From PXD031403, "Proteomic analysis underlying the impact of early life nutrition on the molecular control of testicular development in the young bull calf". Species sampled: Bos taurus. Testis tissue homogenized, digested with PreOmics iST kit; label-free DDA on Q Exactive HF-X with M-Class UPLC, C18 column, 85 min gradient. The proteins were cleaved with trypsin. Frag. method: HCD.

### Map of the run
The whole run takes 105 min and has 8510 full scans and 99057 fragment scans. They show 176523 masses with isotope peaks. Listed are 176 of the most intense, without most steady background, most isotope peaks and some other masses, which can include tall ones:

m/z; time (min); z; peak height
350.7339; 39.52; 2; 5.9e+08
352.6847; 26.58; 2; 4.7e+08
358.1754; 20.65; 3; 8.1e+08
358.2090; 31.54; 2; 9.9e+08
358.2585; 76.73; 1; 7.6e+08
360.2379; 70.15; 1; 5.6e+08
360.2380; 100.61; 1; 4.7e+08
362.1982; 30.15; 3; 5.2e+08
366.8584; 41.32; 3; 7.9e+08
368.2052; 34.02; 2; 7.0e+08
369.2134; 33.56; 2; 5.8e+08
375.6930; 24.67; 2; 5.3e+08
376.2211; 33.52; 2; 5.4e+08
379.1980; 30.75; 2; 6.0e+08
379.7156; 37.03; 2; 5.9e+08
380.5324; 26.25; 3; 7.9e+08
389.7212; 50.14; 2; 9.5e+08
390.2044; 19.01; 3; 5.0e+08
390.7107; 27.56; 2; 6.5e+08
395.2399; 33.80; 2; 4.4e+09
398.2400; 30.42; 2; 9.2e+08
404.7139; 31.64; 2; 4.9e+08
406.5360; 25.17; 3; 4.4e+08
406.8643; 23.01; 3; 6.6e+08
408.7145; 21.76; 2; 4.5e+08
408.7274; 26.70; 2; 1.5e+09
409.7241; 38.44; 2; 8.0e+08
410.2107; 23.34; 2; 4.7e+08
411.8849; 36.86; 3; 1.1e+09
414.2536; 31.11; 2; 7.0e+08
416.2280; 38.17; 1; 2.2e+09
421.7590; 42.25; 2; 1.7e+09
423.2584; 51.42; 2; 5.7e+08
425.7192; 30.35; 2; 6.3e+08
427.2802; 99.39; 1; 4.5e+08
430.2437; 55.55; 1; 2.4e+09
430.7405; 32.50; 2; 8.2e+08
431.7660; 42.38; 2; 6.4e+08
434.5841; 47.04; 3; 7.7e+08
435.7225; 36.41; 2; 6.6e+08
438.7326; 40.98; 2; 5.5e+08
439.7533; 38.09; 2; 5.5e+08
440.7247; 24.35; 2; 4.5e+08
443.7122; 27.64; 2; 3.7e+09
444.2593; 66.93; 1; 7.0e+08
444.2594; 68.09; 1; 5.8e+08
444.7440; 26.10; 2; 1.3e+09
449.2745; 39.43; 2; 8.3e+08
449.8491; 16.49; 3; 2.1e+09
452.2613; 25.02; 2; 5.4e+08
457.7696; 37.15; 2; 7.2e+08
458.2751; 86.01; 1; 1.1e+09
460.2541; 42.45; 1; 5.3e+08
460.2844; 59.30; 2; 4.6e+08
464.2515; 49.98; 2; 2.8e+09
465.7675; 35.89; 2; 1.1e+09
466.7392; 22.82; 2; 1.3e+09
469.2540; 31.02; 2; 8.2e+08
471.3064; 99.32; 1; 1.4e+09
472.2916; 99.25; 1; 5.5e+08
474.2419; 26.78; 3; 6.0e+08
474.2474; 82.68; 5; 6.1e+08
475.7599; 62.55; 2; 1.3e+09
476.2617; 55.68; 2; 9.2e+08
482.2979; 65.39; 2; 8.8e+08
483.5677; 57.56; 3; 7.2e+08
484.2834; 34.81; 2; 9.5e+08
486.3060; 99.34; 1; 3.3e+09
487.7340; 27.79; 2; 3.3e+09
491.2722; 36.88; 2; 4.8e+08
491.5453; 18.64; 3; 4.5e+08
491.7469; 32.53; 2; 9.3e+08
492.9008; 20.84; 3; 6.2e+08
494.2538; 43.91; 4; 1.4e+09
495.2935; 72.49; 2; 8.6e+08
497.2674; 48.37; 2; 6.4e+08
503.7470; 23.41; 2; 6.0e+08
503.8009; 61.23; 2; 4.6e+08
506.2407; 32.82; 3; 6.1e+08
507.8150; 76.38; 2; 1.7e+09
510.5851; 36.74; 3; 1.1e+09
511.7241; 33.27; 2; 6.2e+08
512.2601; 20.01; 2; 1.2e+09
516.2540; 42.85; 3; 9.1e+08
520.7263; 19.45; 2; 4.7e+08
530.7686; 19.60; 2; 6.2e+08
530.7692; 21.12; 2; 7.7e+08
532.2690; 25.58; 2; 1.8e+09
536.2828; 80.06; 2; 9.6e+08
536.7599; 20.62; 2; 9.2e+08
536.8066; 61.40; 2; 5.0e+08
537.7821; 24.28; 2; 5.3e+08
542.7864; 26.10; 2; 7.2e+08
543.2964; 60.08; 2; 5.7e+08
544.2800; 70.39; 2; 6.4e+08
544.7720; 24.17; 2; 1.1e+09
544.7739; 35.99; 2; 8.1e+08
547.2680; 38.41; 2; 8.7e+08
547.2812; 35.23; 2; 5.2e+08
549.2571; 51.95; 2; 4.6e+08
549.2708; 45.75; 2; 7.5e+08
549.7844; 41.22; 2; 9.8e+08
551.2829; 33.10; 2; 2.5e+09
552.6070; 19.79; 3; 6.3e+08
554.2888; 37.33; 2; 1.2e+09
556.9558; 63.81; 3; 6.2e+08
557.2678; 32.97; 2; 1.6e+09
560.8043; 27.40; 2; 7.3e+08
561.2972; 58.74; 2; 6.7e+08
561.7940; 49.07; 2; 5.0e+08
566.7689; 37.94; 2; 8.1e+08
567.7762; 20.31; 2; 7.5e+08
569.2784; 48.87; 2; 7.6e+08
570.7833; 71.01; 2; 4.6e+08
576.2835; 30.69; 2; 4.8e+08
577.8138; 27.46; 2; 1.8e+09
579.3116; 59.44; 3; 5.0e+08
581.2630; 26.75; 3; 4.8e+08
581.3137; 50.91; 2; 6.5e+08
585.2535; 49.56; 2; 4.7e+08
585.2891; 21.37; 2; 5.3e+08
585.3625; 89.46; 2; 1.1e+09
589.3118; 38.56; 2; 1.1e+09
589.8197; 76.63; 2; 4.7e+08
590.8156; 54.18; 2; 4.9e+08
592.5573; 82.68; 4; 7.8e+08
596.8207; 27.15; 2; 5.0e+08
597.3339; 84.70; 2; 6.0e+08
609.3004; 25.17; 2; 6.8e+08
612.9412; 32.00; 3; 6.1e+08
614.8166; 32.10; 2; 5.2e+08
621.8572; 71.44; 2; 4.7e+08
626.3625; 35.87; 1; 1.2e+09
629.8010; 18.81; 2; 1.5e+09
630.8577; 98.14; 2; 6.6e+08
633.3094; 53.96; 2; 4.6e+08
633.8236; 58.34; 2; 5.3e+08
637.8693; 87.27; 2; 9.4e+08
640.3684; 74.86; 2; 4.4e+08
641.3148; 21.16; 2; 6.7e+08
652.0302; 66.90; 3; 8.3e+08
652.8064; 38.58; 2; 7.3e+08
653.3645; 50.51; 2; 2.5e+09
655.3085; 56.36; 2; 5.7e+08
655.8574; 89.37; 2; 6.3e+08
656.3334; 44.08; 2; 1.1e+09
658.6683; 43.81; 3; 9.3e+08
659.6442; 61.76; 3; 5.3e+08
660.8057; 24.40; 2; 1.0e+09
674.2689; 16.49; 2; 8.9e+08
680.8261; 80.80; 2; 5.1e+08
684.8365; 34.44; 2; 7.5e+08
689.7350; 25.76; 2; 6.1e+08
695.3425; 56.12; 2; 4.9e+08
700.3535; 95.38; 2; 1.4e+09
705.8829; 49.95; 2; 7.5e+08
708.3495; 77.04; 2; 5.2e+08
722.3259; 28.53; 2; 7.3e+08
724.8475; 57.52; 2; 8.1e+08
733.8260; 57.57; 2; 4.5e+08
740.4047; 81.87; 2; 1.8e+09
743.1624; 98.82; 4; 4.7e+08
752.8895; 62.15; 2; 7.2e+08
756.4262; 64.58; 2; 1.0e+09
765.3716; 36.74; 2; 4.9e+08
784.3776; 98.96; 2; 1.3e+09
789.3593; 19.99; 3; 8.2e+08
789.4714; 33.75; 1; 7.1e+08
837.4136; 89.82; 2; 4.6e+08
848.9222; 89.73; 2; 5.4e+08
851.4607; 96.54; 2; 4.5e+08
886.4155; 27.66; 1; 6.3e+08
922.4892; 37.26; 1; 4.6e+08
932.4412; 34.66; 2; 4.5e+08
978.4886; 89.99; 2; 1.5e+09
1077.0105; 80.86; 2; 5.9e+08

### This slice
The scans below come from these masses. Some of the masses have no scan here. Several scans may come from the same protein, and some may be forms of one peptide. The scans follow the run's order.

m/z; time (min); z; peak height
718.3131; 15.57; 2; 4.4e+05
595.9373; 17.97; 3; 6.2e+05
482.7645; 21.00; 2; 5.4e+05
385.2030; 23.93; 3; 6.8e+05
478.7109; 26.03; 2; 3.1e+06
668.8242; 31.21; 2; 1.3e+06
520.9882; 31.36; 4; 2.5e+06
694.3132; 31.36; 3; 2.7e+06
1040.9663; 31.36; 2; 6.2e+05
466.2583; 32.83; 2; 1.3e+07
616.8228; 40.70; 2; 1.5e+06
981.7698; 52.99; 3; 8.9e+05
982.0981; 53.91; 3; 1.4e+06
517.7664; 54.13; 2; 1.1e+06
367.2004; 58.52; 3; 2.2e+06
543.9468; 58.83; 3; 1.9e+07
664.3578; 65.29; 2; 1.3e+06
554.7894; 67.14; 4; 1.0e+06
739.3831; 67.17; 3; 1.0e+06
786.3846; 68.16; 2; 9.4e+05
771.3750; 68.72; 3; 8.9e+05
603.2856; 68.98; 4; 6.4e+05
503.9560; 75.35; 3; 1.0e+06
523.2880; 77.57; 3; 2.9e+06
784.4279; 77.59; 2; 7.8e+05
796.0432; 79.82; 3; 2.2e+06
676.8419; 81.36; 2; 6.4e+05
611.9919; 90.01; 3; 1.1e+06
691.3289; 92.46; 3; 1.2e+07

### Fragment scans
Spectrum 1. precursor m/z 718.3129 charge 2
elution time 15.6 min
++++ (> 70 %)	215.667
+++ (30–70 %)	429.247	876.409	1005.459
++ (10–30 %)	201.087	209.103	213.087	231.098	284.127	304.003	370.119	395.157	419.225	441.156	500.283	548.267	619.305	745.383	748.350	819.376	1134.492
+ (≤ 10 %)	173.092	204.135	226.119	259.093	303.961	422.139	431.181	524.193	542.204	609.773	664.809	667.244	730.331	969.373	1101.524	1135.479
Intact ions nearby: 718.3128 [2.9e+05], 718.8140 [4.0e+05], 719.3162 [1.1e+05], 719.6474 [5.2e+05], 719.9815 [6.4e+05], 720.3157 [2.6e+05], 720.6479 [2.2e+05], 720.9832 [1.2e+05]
Peak annotations: 173.092 = a2+, 201.087 = b2+, 213.087 = int. TE-H2O, 231.098 = int. TE, 259.093 = int. EE, 284.127 = b3-H2O+, 419.225 = y4+, 431.181 = b4+, 542.204 = b5-H2O+, 548.267 = y5+, 619.305 = y6+, 730.331 = y7-H2O+, 748.350 = y7+, 819.376 = y8+, 876.409 = y9+, 1005.459 = y10+, 1134.492 = y11+
Top candidate: EATEEGAEAEGSQK
P(correct): 99%
From: Rho GTPase activating protein 30 (ARHGAP30, A0AAA9TMB3)

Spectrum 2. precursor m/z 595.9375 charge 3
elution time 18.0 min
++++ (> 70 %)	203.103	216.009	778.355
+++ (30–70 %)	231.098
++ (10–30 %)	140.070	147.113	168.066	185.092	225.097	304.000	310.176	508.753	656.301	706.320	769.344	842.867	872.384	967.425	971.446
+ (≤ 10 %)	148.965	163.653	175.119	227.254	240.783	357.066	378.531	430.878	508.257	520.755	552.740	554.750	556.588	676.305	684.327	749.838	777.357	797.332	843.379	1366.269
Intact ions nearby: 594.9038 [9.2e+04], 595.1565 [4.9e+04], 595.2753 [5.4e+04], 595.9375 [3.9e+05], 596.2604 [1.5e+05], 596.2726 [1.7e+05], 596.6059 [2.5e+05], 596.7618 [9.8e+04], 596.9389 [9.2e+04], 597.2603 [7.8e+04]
Peak annotations: 147.113 = y1+, 203.103 = a2+, 231.098 = b2+, 310.176 = y2+, 554.750 = y8++, 706.320 = y11++, 749.838 = y12++, 769.344 = y13-H2O++, 778.355 = y13++, 797.332 = b8-H2O+, 842.867 = y14++, 872.384 = y6+, 971.446 = y7+
Top candidate: TEGSTTTHVK(cm)SC(cam)EYK
P(correct): 70%
From: Isoform LMW of Kininogen-2 (KNG2, P01045-2) (or a close relative), if the peptide is right

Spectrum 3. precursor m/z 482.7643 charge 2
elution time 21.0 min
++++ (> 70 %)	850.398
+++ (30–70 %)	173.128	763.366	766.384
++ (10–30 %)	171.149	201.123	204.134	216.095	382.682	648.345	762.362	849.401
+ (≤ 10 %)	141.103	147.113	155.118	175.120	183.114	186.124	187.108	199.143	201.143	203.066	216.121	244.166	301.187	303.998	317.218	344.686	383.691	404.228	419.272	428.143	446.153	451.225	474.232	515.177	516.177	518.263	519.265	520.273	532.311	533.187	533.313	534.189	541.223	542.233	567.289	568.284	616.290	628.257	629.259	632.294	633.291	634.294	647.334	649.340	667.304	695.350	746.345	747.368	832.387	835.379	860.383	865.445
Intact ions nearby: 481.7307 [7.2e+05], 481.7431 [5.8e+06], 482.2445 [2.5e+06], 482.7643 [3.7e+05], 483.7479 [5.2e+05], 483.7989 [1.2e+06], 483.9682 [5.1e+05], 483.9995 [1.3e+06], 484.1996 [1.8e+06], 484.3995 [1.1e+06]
Peak annotations: 171.149 = a2+, 175.120 = y1+, 199.143 = b2+, 383.691 = y6++, 404.228 = y3+, 567.289 = y4+, 695.350 = y5+, 766.384 = y6+, 865.445 = y7+
Top candidate: VVAQYTQR
P(correct): 90%
From: Superkiller complex protein 3 (SKIC3, A0A3Q1M8Y4)
Probable co-eluting peptide: LSDDNTIGK, 2+, precursor 481.74. Ions: 147.113 = y1+, 201.123 = b2+, 204.134 = y2+, 317.218 = y3+, 532.311 = y5+, 647.334 = y6+, 762.362 = y7+, 849.401 = y8+

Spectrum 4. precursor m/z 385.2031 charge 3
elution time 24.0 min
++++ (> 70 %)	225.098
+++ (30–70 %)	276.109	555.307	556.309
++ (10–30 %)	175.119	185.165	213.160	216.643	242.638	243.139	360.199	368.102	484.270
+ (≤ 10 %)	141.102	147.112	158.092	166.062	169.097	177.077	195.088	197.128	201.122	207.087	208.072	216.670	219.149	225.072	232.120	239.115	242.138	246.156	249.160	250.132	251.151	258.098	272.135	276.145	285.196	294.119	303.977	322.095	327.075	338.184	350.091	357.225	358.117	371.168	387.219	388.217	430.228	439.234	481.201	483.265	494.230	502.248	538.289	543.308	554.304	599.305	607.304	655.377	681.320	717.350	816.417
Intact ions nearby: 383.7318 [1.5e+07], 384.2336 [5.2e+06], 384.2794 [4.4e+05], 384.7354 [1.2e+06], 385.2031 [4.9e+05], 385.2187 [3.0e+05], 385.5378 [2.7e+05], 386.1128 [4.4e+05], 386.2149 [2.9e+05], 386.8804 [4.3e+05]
Peak annotations: 158.092 = y1-NH3+, 175.119 = y1+, 201.122 = b2+, 246.156 = y2+, 338.184 = b3+, 360.199 = y3+, 681.320 = b6+, 717.350 = y6+, 816.417 = y7+
Top candidate: VTHVEDLNAR
P(correct): 90%
From: TNFAIP3-interacting protein 2 (TNIP2, A6QPQ6)

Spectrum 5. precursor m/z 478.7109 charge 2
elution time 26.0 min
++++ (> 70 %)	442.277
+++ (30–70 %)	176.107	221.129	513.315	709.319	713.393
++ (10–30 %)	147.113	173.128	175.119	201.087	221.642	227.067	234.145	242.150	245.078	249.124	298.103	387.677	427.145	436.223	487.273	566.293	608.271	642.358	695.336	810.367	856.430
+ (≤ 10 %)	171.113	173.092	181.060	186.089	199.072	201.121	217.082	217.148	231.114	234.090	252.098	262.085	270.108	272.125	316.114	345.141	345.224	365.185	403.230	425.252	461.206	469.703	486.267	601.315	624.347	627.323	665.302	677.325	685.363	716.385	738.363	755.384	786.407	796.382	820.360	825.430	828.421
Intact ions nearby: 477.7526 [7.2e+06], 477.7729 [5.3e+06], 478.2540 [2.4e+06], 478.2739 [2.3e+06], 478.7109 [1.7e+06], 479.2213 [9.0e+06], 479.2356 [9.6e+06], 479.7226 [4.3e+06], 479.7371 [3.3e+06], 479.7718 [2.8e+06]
Peak annotations: 175.119 = y1+, 234.090 = a2+, 262.085 = b2+, 403.230 = y3+, 469.703 = precursor-H2O++, 566.293 = y4+, 677.325 = y5-H2O+, 695.336 = y5+, 796.382 = y6+
Top candidate: C(cam)TEYLDR
P(correct): 90%
From: Vacuolar protein sorting-associated protein 4B (VPS4B, Q0VD48)
Probable co-eluting peptide: FTTGDAMSK, 2+, precursor 479.22. Ions: 147.113 = y1+, 234.145 = y2+, 249.124 = b2+, 365.185 = y3+, 436.223 = y4+, 608.271 = y6+, 709.319 = y7+, 810.367 = y8+

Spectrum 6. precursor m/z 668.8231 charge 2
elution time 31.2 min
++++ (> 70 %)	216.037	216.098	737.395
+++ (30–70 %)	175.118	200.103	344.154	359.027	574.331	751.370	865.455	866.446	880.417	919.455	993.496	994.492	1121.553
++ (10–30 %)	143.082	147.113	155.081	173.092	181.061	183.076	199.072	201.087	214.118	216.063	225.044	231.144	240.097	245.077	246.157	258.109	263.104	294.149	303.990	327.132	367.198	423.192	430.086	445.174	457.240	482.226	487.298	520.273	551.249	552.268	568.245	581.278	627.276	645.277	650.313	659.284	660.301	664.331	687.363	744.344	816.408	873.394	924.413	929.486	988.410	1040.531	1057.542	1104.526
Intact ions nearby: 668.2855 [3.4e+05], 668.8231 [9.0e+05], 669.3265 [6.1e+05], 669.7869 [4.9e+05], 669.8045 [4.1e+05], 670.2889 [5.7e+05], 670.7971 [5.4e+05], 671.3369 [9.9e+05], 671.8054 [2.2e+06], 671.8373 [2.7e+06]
Peak annotations: 147.113 = y1+, 199.072 = b2-NH3+, 216.098 = b2+, 294.149 = y2+, 327.132 = b3-NH3+, 344.154 = b3+, 423.192 = y3+, 457.240 = b4+, 551.249 = y4+, 552.268 = y9-H2O++, 664.331 = y5+, 687.363 = y6-CH4SO+, 751.370 = y6+, 816.408 = y7-CH4SO+, 880.417 = y7+, 993.496 = y8+, 1104.526 = y9-NH3+, 1121.553 = y9+
Top candidate: SQQLESLQEM(ox)K
P(correct): 99%
From: Rab GTPase-binding effector protein 1 (RABEP1, F1MQH8)

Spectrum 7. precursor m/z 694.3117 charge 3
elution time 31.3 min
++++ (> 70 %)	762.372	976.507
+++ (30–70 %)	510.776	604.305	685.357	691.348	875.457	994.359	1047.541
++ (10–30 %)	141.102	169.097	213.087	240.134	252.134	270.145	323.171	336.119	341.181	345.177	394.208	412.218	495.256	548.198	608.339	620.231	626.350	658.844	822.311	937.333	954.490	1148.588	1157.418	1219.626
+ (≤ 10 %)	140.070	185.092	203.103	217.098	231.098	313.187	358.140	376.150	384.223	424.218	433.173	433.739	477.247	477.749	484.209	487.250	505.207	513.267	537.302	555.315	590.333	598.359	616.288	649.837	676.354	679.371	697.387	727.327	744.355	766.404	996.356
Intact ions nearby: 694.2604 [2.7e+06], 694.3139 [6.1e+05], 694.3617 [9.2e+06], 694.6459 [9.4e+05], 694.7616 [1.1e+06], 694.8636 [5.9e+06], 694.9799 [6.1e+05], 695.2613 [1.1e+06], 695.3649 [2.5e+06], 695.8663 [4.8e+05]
Peak annotations: 412.218 = y4-H2O+, 477.749 = y9++, 484.209 = b8++, 487.250 = y5+, 616.288 = y6+, 727.327 = y7-NH3+, 744.355 = y7+, 954.490 = y9+
Top candidate: KHDEDIDNC(cam)PLQEGPEGK
P(correct): 90%
From: Probable cystatin-15 (Q2NKZ5)
Probable co-eluting peptide: APATATLASPGSTSR, 2+, precursor 694.36. Ions: 169.097 = b2+, 240.134 = b3+, 341.181 = b4+, 513.267 = b6+, 604.305 = y6+, 626.350 = b7+, 697.387 = b8+, 762.372 = y8+, 875.457 = y9+, 976.507 = y10+, 1047.541 = y11+, 1148.588 = y12+, 1219.626 = y13+

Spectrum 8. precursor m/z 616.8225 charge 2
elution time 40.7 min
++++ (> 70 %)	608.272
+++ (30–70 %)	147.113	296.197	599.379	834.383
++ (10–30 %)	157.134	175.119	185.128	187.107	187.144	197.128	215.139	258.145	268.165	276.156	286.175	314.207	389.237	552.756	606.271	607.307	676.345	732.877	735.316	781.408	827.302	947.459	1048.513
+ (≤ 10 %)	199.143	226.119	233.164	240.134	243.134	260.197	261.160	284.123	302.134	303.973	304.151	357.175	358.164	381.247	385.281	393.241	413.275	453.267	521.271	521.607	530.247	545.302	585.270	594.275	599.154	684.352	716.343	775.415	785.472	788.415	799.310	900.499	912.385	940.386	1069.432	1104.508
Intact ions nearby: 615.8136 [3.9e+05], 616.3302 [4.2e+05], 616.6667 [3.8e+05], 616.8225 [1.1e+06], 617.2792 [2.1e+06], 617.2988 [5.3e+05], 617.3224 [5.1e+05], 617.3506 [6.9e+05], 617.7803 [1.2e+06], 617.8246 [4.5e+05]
Peak annotations: 147.113 = y1+, 157.134 = a2+, 185.128 = b2+, 268.165 = b3-H2O+, 286.175 = b3+, 296.197 = int. TIV-H2O, 314.207 = int. TIV, 381.247 = b4-H2O+, 606.271 = y5+, 735.316 = y6+, 834.383 = y7+, 947.459 = y8+, 1048.513 = y9+
Top candidate: ALTIVESEQDK
P(correct): 99%
From: Superkiller complex protein 3 (SKIC3, A0A3Q1M8Y4)

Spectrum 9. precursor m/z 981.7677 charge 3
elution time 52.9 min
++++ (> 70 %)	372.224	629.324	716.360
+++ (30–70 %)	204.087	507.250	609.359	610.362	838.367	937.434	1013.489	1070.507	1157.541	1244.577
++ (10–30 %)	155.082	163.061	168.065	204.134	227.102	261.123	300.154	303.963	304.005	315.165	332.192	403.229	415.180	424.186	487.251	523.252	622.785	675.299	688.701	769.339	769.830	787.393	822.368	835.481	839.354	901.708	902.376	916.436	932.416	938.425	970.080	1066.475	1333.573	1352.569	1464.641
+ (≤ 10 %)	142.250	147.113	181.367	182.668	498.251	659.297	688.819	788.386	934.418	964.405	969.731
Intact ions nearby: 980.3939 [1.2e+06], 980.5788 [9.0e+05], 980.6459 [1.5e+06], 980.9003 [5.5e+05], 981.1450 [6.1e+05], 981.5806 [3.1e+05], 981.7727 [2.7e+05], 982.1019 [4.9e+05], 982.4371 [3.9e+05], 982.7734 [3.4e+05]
Peak annotations: 147.113 = y1+, 155.082 = int. GP, 204.134 = y2+, 227.102 = int. PE, 261.123 = int. PY, 300.154 = b3+, 315.165 = y6++, 332.192 = y3+, 403.229 = y4+, 415.180 = b4+, 424.186 = int. PYY, 498.251 = y10-H2O++, 507.250 = y10++, 523.252 = int. PYYV, 622.785 = y13++, 629.324 = y6+, 675.299 = b6+, 716.360 = y7+, 787.393 = y8+, 838.367 = b7+, 916.436 = y9+, 937.434 = b8+, 1013.489 = y10+, 1066.475 = b9+, 1070.507 = y11+, 1157.541 = y12+, 1244.577 = y13+, 1333.573 = b13-H2O+, 1464.641 = y15+
Top candidate: LGEDPYYVENGGGQGYSSGPEASPEAQGK
P(correct): 99%
From: CD34 molecule (CD34, A0A3Q1LL53)

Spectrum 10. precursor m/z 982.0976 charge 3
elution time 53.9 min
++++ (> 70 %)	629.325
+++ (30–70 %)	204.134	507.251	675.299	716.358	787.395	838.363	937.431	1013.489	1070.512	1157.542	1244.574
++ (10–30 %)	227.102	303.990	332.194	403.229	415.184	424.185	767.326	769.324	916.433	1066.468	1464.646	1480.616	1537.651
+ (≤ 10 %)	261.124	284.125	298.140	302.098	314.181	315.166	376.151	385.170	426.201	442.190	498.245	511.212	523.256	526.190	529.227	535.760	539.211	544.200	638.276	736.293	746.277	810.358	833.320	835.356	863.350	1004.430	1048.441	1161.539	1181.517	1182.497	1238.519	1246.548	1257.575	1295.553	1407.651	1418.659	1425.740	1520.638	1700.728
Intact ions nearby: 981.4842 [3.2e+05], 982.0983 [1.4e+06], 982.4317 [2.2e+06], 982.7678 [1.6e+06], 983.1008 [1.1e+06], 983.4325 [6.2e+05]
Against scan 9, the neutral mass is about 0.99 Da heavier. Recurring here: that scan's y8+, y9+, y10+, y10++, y11+, y12+, y13+ and y15+.
Peak annotations: 204.134 = y2+, 227.102 = int. PE, 261.124 = int. PY, 284.125 = int. GPE, 298.140 = int. PEA, 302.098 = int. GED, 314.181 = y3-H2O+, 315.166 = y6++, 332.194 = y3+, 376.151 = int. DPY, 385.170 = int. PEAS, 403.229 = y4+, 415.184 = b4+, 424.185 = int. PYY, 426.201 = int. YYV, 498.245 = y10-H2O++, 507.251 = y10++, 523.256 = int. PYYV, 535.760 = y11++, 539.211 = int. DPYY, 629.325 = y6+, 675.299 = b6+, 716.358 = y7+, 767.326 = int. PYYVEN(deam), 787.395 = y8+, 838.363 = b7+, 916.433 = y9+, 937.431 = b8+, 1004.430 = y21++, 1013.489 = y10+, 1066.468 = b9+, 1070.512 = y11+, 1157.542 = y12+, 1238.519 = b11+, 1244.574 = y13+, 1295.553 = b12+, 1407.651 = y14+, 1464.646 = y15+, 1480.616 = b14+, 1537.651 = b15+
Top candidate: LGEDPYYVEN(deam)GGGQGYSSGPEASPEAQGK
P(correct): 95%
From: CD34 molecule (CD34, A0A3Q1LL53)

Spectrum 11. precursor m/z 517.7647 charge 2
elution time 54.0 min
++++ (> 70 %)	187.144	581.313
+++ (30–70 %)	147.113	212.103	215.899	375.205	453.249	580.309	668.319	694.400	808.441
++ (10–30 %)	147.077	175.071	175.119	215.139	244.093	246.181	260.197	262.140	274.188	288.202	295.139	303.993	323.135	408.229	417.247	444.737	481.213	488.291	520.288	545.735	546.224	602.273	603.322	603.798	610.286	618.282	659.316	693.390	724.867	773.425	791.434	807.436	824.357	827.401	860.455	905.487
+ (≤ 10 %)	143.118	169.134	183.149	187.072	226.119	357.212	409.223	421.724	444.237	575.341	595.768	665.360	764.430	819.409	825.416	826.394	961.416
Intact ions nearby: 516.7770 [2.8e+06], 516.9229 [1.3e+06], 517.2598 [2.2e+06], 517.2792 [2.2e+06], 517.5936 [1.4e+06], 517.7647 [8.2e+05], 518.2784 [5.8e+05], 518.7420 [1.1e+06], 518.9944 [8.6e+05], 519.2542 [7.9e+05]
Peak annotations: 147.077 = a2+, 147.113 = y1+, 175.071 = b2+, 244.093 = b3-H2O+, 375.205 = y3+, 421.724 = y8-H2O++, 488.291 = y4+, 603.322 = y5+, 773.425 = y7+, 860.455 = y8+
Top candidate: SSSGLDLPMK
P(correct): 99%
From: Chitobiosyldiphosphodolichol beta-mannosyltransferase (ALG1, F1N2J7)
Probable co-eluting peptide: AGPNIYELR, 2+, precursor 516.78. Ions: 175.119 = y1+, 226.119 = b3+, 288.202 = y2+, 417.247 = y3+, 453.249 = b5+, 580.309 = y4+, 693.390 = y5+, 807.436 = y6+

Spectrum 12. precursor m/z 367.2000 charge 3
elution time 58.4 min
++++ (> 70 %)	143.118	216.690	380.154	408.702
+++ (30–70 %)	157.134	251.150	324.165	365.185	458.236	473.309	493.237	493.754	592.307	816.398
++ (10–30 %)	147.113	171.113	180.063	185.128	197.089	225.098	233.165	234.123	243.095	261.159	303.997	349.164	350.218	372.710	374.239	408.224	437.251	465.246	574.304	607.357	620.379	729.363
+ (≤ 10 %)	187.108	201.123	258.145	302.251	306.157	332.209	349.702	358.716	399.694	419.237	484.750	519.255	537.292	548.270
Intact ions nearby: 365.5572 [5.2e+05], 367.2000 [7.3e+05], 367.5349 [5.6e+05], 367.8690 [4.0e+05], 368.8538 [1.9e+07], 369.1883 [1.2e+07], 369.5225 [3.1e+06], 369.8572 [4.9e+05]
Peak annotations: 143.118 = a2+, 147.113 = y1+, 171.113 = b2+, 187.108 = y3++, 258.145 = y2-H2O+, 399.694 = y7-H2O++, 408.702 = y7++, 465.246 = y8++, 484.750 = y9-H2O++, 493.754 = y9++, 816.398 = y7+
Top candidate: LGIPC(cam)VSPEK
P(correct): 45%
From: Uncharacterized protein (E1BMP5), if the peptide is right

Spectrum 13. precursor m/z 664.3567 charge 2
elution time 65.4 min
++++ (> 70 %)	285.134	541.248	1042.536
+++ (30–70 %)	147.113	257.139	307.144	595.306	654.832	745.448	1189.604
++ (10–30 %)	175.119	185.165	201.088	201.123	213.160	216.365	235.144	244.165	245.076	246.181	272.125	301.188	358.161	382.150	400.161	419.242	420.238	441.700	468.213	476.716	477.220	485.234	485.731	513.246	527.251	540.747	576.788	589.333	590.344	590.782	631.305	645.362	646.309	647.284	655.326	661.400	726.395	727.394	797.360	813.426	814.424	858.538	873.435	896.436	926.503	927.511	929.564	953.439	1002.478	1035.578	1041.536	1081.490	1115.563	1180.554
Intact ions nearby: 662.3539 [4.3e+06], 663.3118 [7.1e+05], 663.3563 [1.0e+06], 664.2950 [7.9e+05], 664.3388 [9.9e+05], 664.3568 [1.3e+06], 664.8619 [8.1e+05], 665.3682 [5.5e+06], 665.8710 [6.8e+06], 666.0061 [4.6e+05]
Peak annotations: 147.113 = y1+, 185.165 = a2+, 213.160 = b2+, 244.165 = y2+, 631.305 = y6+, 873.435 = y8+, 1002.478 = y9+, 1115.563 = y10+
Top candidate: VLLEELANSDPK
P(correct): 90%
From: Lysine demethylase 2A (KDM2A, A0A3Q1M3M3)

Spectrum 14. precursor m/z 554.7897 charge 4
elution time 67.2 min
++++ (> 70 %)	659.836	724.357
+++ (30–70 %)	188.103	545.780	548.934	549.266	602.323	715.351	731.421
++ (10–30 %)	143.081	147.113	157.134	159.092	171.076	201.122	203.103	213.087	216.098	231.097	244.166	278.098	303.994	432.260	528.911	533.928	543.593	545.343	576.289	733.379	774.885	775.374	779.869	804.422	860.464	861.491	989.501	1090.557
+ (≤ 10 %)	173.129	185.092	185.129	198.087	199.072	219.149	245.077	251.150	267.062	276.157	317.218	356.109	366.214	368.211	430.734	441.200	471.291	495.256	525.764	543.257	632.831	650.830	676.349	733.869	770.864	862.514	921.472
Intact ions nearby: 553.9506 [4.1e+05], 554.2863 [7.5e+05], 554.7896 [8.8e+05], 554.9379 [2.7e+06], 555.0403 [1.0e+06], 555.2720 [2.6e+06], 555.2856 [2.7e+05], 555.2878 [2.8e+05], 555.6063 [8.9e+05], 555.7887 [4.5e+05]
Peak annotations: 147.113 = y1+, 251.150 = b2+, 317.218 = y3+, 368.211 = y6++, 525.764 = y9++, 576.289 = y10++, 632.831 = y11++, 676.349 = y12++, 724.357 = y13-H2O++, 921.472 = y8+
Top candidate: LHLGTTQNSLTEADFRDLGK
P(correct): 99%
From: Vacuolar protein sorting-associated protein 4B (VPS4B, Q0VD48)

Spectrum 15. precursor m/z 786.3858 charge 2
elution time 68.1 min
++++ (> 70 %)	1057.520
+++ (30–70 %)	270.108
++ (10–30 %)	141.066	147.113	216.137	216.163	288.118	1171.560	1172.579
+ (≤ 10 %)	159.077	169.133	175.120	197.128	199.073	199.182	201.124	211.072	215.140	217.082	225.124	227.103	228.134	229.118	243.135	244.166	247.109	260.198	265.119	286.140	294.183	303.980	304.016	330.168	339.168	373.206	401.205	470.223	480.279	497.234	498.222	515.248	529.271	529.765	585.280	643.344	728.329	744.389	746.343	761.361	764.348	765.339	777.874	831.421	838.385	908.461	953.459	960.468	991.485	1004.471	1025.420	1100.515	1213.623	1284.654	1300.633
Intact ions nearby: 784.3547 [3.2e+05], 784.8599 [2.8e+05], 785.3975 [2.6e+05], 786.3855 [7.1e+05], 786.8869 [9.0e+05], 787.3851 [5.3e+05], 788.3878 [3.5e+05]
Peak annotations: 141.066 = b2-H2O+, 147.113 = y1+, 159.077 = b2+, 199.073 = int. SE-H2O, 215.140 = int. EL-CO, 217.082 = int. SE, 225.124 = int. EL-H2O, 227.103 = int. PE, 228.134 = int. LN, 243.135 = int. EL, 247.109 = int. TY-H2O, 265.119 = int. TY, 270.108 = b3-H2O+, 288.118 = b3+, 294.183 = y2+, 330.168 = int. SEL, 373.206 = a4+, 401.205 = b4+, 480.279 = y4+, 497.234 = b5-H2O+, 498.222 = b5-NH3+, 515.248 = b5+, 529.271 = y9++, 643.344 = y5+, 744.389 = y6+, 777.874 = precursor-NH3++, 831.421 = y7+, 960.468 = y8+, 1057.520 = y9+, 1171.560 = y10+, 1284.654 = y11+
Top candidate: ASELNPESTYSVFK
P(correct): 99%
From: Superkiller complex protein 3 (SKIC3, A0A3Q1M8Y4)

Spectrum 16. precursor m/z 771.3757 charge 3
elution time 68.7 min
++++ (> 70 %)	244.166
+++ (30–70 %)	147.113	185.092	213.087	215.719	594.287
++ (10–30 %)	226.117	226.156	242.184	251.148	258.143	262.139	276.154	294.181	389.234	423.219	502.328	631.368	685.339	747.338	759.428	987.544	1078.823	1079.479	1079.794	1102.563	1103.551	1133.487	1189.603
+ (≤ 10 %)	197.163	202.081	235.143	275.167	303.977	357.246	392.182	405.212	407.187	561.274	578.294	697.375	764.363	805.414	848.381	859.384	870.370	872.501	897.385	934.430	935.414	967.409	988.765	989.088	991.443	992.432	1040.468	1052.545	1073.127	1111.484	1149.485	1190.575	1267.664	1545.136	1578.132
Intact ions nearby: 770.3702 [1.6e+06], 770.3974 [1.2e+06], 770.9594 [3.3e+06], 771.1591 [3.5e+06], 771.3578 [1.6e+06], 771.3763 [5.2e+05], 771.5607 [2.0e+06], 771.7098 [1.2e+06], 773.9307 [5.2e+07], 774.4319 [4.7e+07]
Peak annotations: 147.113 = y1+, 258.143 = y2-H2O+, 276.154 = y2+, 389.234 = y3+, 502.328 = y4+, 561.274 = b5-NH3+, 578.294 = b5+, 631.368 = y5+, 747.338 = b7-NH3+, 759.428 = y6+, 764.363 = b7+, 848.381 = b8-NH3+, 859.384 = y16-NH3++, 872.501 = y7+, 897.385 = b17-NH3++, 987.544 = y8+, 991.443 = b10-H2O+, 992.432 = b10-NH3+, 1102.563 = y9+, 1189.603 = y10+
Top candidate: QAQHLADTGSNSDDLQELLEK
P(correct): 99%
From: Superkiller complex protein 3 (SKIC3, A0A3Q1M8Y4)

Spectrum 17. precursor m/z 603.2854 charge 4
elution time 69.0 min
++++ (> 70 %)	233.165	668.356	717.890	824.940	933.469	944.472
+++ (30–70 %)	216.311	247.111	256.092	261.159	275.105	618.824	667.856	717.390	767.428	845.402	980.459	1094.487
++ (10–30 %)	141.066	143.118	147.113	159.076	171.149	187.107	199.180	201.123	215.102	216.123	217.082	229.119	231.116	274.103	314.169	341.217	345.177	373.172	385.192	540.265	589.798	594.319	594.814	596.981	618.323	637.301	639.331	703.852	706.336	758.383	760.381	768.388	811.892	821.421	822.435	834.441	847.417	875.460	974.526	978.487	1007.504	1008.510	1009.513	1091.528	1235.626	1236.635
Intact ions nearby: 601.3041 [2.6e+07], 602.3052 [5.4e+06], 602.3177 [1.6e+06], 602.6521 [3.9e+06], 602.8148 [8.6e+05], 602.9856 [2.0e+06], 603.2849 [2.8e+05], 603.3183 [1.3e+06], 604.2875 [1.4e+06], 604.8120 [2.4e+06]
Peak annotations: 147.113 = y1+, 540.265 = y9++, 589.798 = y10++, 639.331 = y11++, 703.852 = y12++, 811.892 = y14++
Top candidate: EMGIEDISEEVVSSHQSYSRK
P(correct): 90%
From: CD34 molecule (CD34, A0A3Q1LL53)
Probable co-eluting peptide: GTDVVVNLWALHHSEK, 3+, precursor 602.32. Ions: 159.076 = b2+, 274.103 = b3+, 373.172 = b4+, 637.301 = y5+, 821.421 = y7+, 1007.504 = y8+

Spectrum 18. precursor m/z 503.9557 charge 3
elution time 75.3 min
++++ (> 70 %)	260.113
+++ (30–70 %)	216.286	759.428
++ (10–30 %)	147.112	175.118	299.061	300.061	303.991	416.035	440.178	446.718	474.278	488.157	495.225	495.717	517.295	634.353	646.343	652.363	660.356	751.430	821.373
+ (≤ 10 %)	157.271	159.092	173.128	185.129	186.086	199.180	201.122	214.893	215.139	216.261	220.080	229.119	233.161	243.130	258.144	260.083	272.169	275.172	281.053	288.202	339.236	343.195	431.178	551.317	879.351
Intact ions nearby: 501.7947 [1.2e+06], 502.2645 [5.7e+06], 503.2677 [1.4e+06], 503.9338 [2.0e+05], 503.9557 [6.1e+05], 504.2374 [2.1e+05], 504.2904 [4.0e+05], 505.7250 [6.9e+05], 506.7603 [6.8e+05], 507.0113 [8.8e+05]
Peak annotations: 147.112 = y1+, 258.144 = y2-NH3+, 275.172 = y2+, 339.236 = b3+, 517.295 = y4+, 551.317 = b5+, 634.353 = b6-H2O+, 646.343 = y5+, 652.363 = b6+, 751.430 = b7+, 759.428 = y6+
Top candidate: KPLPDTVLEELQK
P(correct): 99%
From: Superkiller complex protein 3 (SKIC3, A0A3Q1M8Y4)

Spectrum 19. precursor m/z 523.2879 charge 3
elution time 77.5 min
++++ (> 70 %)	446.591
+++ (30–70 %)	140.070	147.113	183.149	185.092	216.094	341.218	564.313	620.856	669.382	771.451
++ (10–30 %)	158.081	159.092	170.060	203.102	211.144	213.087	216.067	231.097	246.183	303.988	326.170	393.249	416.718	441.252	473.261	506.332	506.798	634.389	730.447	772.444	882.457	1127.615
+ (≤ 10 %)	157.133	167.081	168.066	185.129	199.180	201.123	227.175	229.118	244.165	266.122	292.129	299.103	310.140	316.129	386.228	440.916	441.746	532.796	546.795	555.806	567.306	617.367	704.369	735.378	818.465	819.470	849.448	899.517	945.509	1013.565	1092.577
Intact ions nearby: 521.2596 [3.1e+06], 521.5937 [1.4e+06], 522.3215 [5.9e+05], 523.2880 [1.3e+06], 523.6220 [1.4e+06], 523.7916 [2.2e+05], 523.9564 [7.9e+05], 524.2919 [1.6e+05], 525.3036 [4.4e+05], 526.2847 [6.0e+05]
Peak annotations: 147.113 = y1+, 203.102 = a2+, 213.087 = b2-H2O+, 231.097 = b2+, 246.183 = y2+, 310.140 = b3-H2O+, 326.170 = int. PLD, 386.228 = y6++, 393.249 = y3+, 441.746 = y7-NH3++, 446.591 = y11+++, 506.332 = y4+, 506.798 = y8++, 555.806 = y9-NH3++, 564.313 = y9++, 617.367 = y5-NH3+, 620.856 = y10++, 634.389 = y5+, 669.382 = y11++, 704.369 = int. PLDLQH, 771.451 = y6+, 899.517 = y7+, 1127.615 = y9+
Top candidate: ETPLDLQHQLFVK
P(correct): 99%
From: Chitobiosyldiphosphodolichol beta-mannosyltransferase (ALG1, F1N2J7)

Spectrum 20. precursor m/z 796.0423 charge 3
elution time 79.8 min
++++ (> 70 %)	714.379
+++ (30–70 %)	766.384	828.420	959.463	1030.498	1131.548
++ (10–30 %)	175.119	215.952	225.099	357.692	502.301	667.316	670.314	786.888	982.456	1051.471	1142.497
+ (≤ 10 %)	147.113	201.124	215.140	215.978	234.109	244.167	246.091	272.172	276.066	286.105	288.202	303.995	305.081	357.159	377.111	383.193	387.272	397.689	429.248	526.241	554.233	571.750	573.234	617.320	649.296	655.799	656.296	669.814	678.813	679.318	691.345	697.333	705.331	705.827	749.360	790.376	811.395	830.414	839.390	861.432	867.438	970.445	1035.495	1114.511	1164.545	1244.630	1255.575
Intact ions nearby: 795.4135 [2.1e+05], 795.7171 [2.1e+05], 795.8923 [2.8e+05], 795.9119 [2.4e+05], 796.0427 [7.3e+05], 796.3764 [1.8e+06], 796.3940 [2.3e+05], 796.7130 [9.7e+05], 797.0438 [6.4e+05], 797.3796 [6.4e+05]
Peak annotations: 175.119 = y1+, 201.124 = int. VT, 215.140 = int. IT, 225.099 = b2+, 246.091 = int. MN, 276.066 = int. DC(cam), 288.202 = y2+, 357.692 = y6++, 377.111 = int. TDC(cam), 387.272 = y3+, 502.301 = y4+, 526.241 = a5+, 554.233 = b5+, 571.750 = b10++, 617.320 = y5+, 667.316 = b6+, 669.814 = b12-H2O++, 670.314 = b12-H2O++ iso1, 678.813 = b12++, 679.318 = b12++ iso1, 705.331 = b13-H2O++, 705.827 = b13-NH3++, 714.379 = y6+, 749.360 = b7-NH3+, 766.384 = b7+, 811.395 = y7-NH3+, 828.420 = y7+, 867.438 = b8+, 959.463 = y8+, 982.456 = b9+, 1030.498 = y9+, 1114.511 = y10-NH3+, 1131.548 = y10+, 1142.497 = b10+, 1244.630 = y11+, 1255.575 = b11+
Top candidate: SHNSQLVTDC(cam)ITAMNPDDVLR
P(correct): 99%
From: 3'(2'),5'-bisphosphate nucleotidase 1 (BPNT1, Q3ZCK3)

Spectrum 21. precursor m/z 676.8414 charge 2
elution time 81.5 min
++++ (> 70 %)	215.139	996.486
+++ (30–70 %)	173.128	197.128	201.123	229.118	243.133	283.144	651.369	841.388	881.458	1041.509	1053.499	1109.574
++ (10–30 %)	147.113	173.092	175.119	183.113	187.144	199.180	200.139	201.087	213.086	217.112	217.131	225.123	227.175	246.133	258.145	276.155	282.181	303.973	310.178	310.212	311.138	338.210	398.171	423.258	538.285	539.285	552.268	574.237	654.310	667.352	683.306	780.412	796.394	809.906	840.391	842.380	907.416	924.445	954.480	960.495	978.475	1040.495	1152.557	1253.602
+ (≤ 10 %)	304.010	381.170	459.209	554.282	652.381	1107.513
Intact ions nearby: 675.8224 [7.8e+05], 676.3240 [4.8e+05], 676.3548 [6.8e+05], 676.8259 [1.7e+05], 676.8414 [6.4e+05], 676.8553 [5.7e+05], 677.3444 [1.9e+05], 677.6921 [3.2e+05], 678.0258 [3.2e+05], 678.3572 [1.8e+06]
Peak annotations: 147.113 = y1+, 173.128 = a2+, 183.113 = b2-H2O+, 201.123 = b2+, 258.145 = y2-H2O+, 276.155 = y2+, 282.181 = b3-H2O+, 539.285 = b5-H2O+, 552.268 = y4+, 683.306 = y5+, 796.394 = y6+, 907.416 = y7-NH3+, 924.445 = y7+, 1053.499 = y8+, 1152.557 = y9+, 1253.602 = y10+
Top candidate: VTVEQLMFEEK
P(correct): 99%
From: Rab GTPase-binding effector protein 1 (RABEP1, F1MQH8)

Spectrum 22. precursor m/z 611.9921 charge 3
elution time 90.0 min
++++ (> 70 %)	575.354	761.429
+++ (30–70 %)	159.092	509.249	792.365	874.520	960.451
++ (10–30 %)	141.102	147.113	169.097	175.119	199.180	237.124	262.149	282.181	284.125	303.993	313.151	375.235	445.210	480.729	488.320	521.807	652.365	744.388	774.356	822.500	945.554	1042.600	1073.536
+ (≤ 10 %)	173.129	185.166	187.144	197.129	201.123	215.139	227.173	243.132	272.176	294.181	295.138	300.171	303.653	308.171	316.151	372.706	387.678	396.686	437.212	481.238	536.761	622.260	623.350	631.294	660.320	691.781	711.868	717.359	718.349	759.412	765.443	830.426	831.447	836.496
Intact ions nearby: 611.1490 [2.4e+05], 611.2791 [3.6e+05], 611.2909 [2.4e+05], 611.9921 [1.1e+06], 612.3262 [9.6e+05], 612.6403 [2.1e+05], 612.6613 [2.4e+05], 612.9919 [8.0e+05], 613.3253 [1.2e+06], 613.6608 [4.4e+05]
Peak annotations: 141.102 = int. PA-CO, 159.092 = immonium W, 169.097 = int. PA, 173.129 = int. SL-CO, 175.119 = y1+, 199.180 = int. LL-CO, 201.123 = int. SL, 227.173 = int. LL, 262.149 = y2+, 272.176 = int. LW-CO, 282.181 = int. PAL, 284.125 = int. PAD, 295.138 = b6-NH3++, 300.171 = int. LW, 303.653 = b6++, 308.171 = b3+, 372.706 = y6-NH3++, 375.235 = y3+, 387.678 = b8-H2O++, 396.686 = b8++, 445.210 = b9++, 480.729 = b10++, 488.320 = y4+, 509.249 = b5+, 521.807 = y9++, 575.354 = y5+, 660.320 = b7-NH3+, 711.868 = y13-NH3++, 761.429 = y6+, 774.356 = b8-H2O+, 792.365 = b8+, 830.426 = b16++, 874.520 = y7+, 945.554 = y8+, 960.451 = b10+, 1042.600 = y9+, 1073.536 = b11+
Top candidate: AVHSNPADPALWSLLSR
P(correct): 99%
From: Superkiller complex protein 3 (SKIC3, A0A3Q1M8Y4)

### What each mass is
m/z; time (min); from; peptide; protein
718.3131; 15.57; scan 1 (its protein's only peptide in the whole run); EATEEGAEAEGSQK; ARHGAP30 (rests on one peptide)
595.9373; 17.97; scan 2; TEGSTTTHVK(cm)SC(cam)EYK (uncertain); KNG2 (or a close relative), if the peptide is right
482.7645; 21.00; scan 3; VVAQYTQR; SKIC3
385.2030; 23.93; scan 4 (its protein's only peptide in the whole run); VTHVEDLNAR; TNIP2 (rests on one peptide)
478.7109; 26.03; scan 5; C(cam)TEYLDR; VPS4B
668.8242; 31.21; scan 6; SQQLESLQEM(ox)K; RABEP1
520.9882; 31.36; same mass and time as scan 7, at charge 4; KHDEDIDNC(cam)PLQEGPEGK; Probable cystatin-15 (Q2NKZ5)
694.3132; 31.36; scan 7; KHDEDIDNC(cam)PLQEGPEGK; Probable cystatin-15 (Q2NKZ5)
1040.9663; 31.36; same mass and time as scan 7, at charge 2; KHDEDIDNC(cam)PLQEGPEGK; Probable cystatin-15 (Q2NKZ5)
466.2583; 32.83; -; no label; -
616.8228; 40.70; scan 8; ALTIVESEQDK; SKIC3
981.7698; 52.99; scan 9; LGEDPYYVENGGGQGYSSGPEASPEAQGK; CD34
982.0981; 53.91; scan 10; LGEDPYYVEN(deam)GGGQGYSSGPEASPEAQGK; CD34
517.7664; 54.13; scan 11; SSSGLDLPMK; ALG1
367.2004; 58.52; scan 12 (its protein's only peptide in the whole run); LGIPC(cam)VSPEK (only a guess); Uncharacterized protein (E1BMP5), if the peptide is right (rests on one peptide)
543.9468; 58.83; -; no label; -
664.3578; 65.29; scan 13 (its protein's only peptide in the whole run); VLLEELANSDPK; KDM2A (rests on one peptide)
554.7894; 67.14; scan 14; LHLGTTQNSLTEADFRDLGK; VPS4B
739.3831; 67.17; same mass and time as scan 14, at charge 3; LHLGTTQNSLTEADFRDLGK; VPS4B
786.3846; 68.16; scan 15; ASELNPESTYSVFK; SKIC3
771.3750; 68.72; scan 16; QAQHLADTGSNSDDLQELLEK; SKIC3
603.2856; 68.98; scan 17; EMGIEDISEEVVSSHQSYSRK; CD34
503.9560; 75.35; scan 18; KPLPDTVLEELQK; SKIC3
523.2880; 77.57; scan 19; ETPLDLQHQLFVK; ALG1
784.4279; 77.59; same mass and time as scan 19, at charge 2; ETPLDLQHQLFVK; ALG1
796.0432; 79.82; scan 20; SHNSQLVTDC(cam)ITAMNPDDVLR; BPNT1
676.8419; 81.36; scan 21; VTVEQLMFEEK; RABEP1
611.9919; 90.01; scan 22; AVHSNPADPALWSLLSR; SKIC3
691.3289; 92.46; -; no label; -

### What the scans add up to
- Scans 3, 8, 15, 16, 18 and 22: 6 peptides of Superkiller complex protein 3 (SKIC3, A0A3Q1M8Y4). These scans cover residues 833-846, 998-1018, 1286-1296, 1393-1417 and 1587-1599 of its 1772 residues.
- Scans 5 and 14: 2 peptides of Vacuolar protein sorting-associated protein 4B (VPS4B, Q0VD48). These scans cover residues 62-68 and 312-331 of its 444 residues.
- Scans 6 and 21: 2 peptides of Rab GTPase-binding effector protein 1 (RABEP1, F1MQH8). These scans cover residues 766-776 and 791-801 of its 862 residues.
- Scans 9, 10 and 17: 2 peptides of CD34 molecule (CD34, A0A3Q1LL53). These scans cover residues 267-287 and 322-350 of its 383 residues.
- Scans 11 and 19: 2 peptides of Chitobiosyldiphosphodolichol beta-mannosyltransferase (ALG1, F1N2J7). These scans cover residues 224-236 and 369-378 of its 464 residues.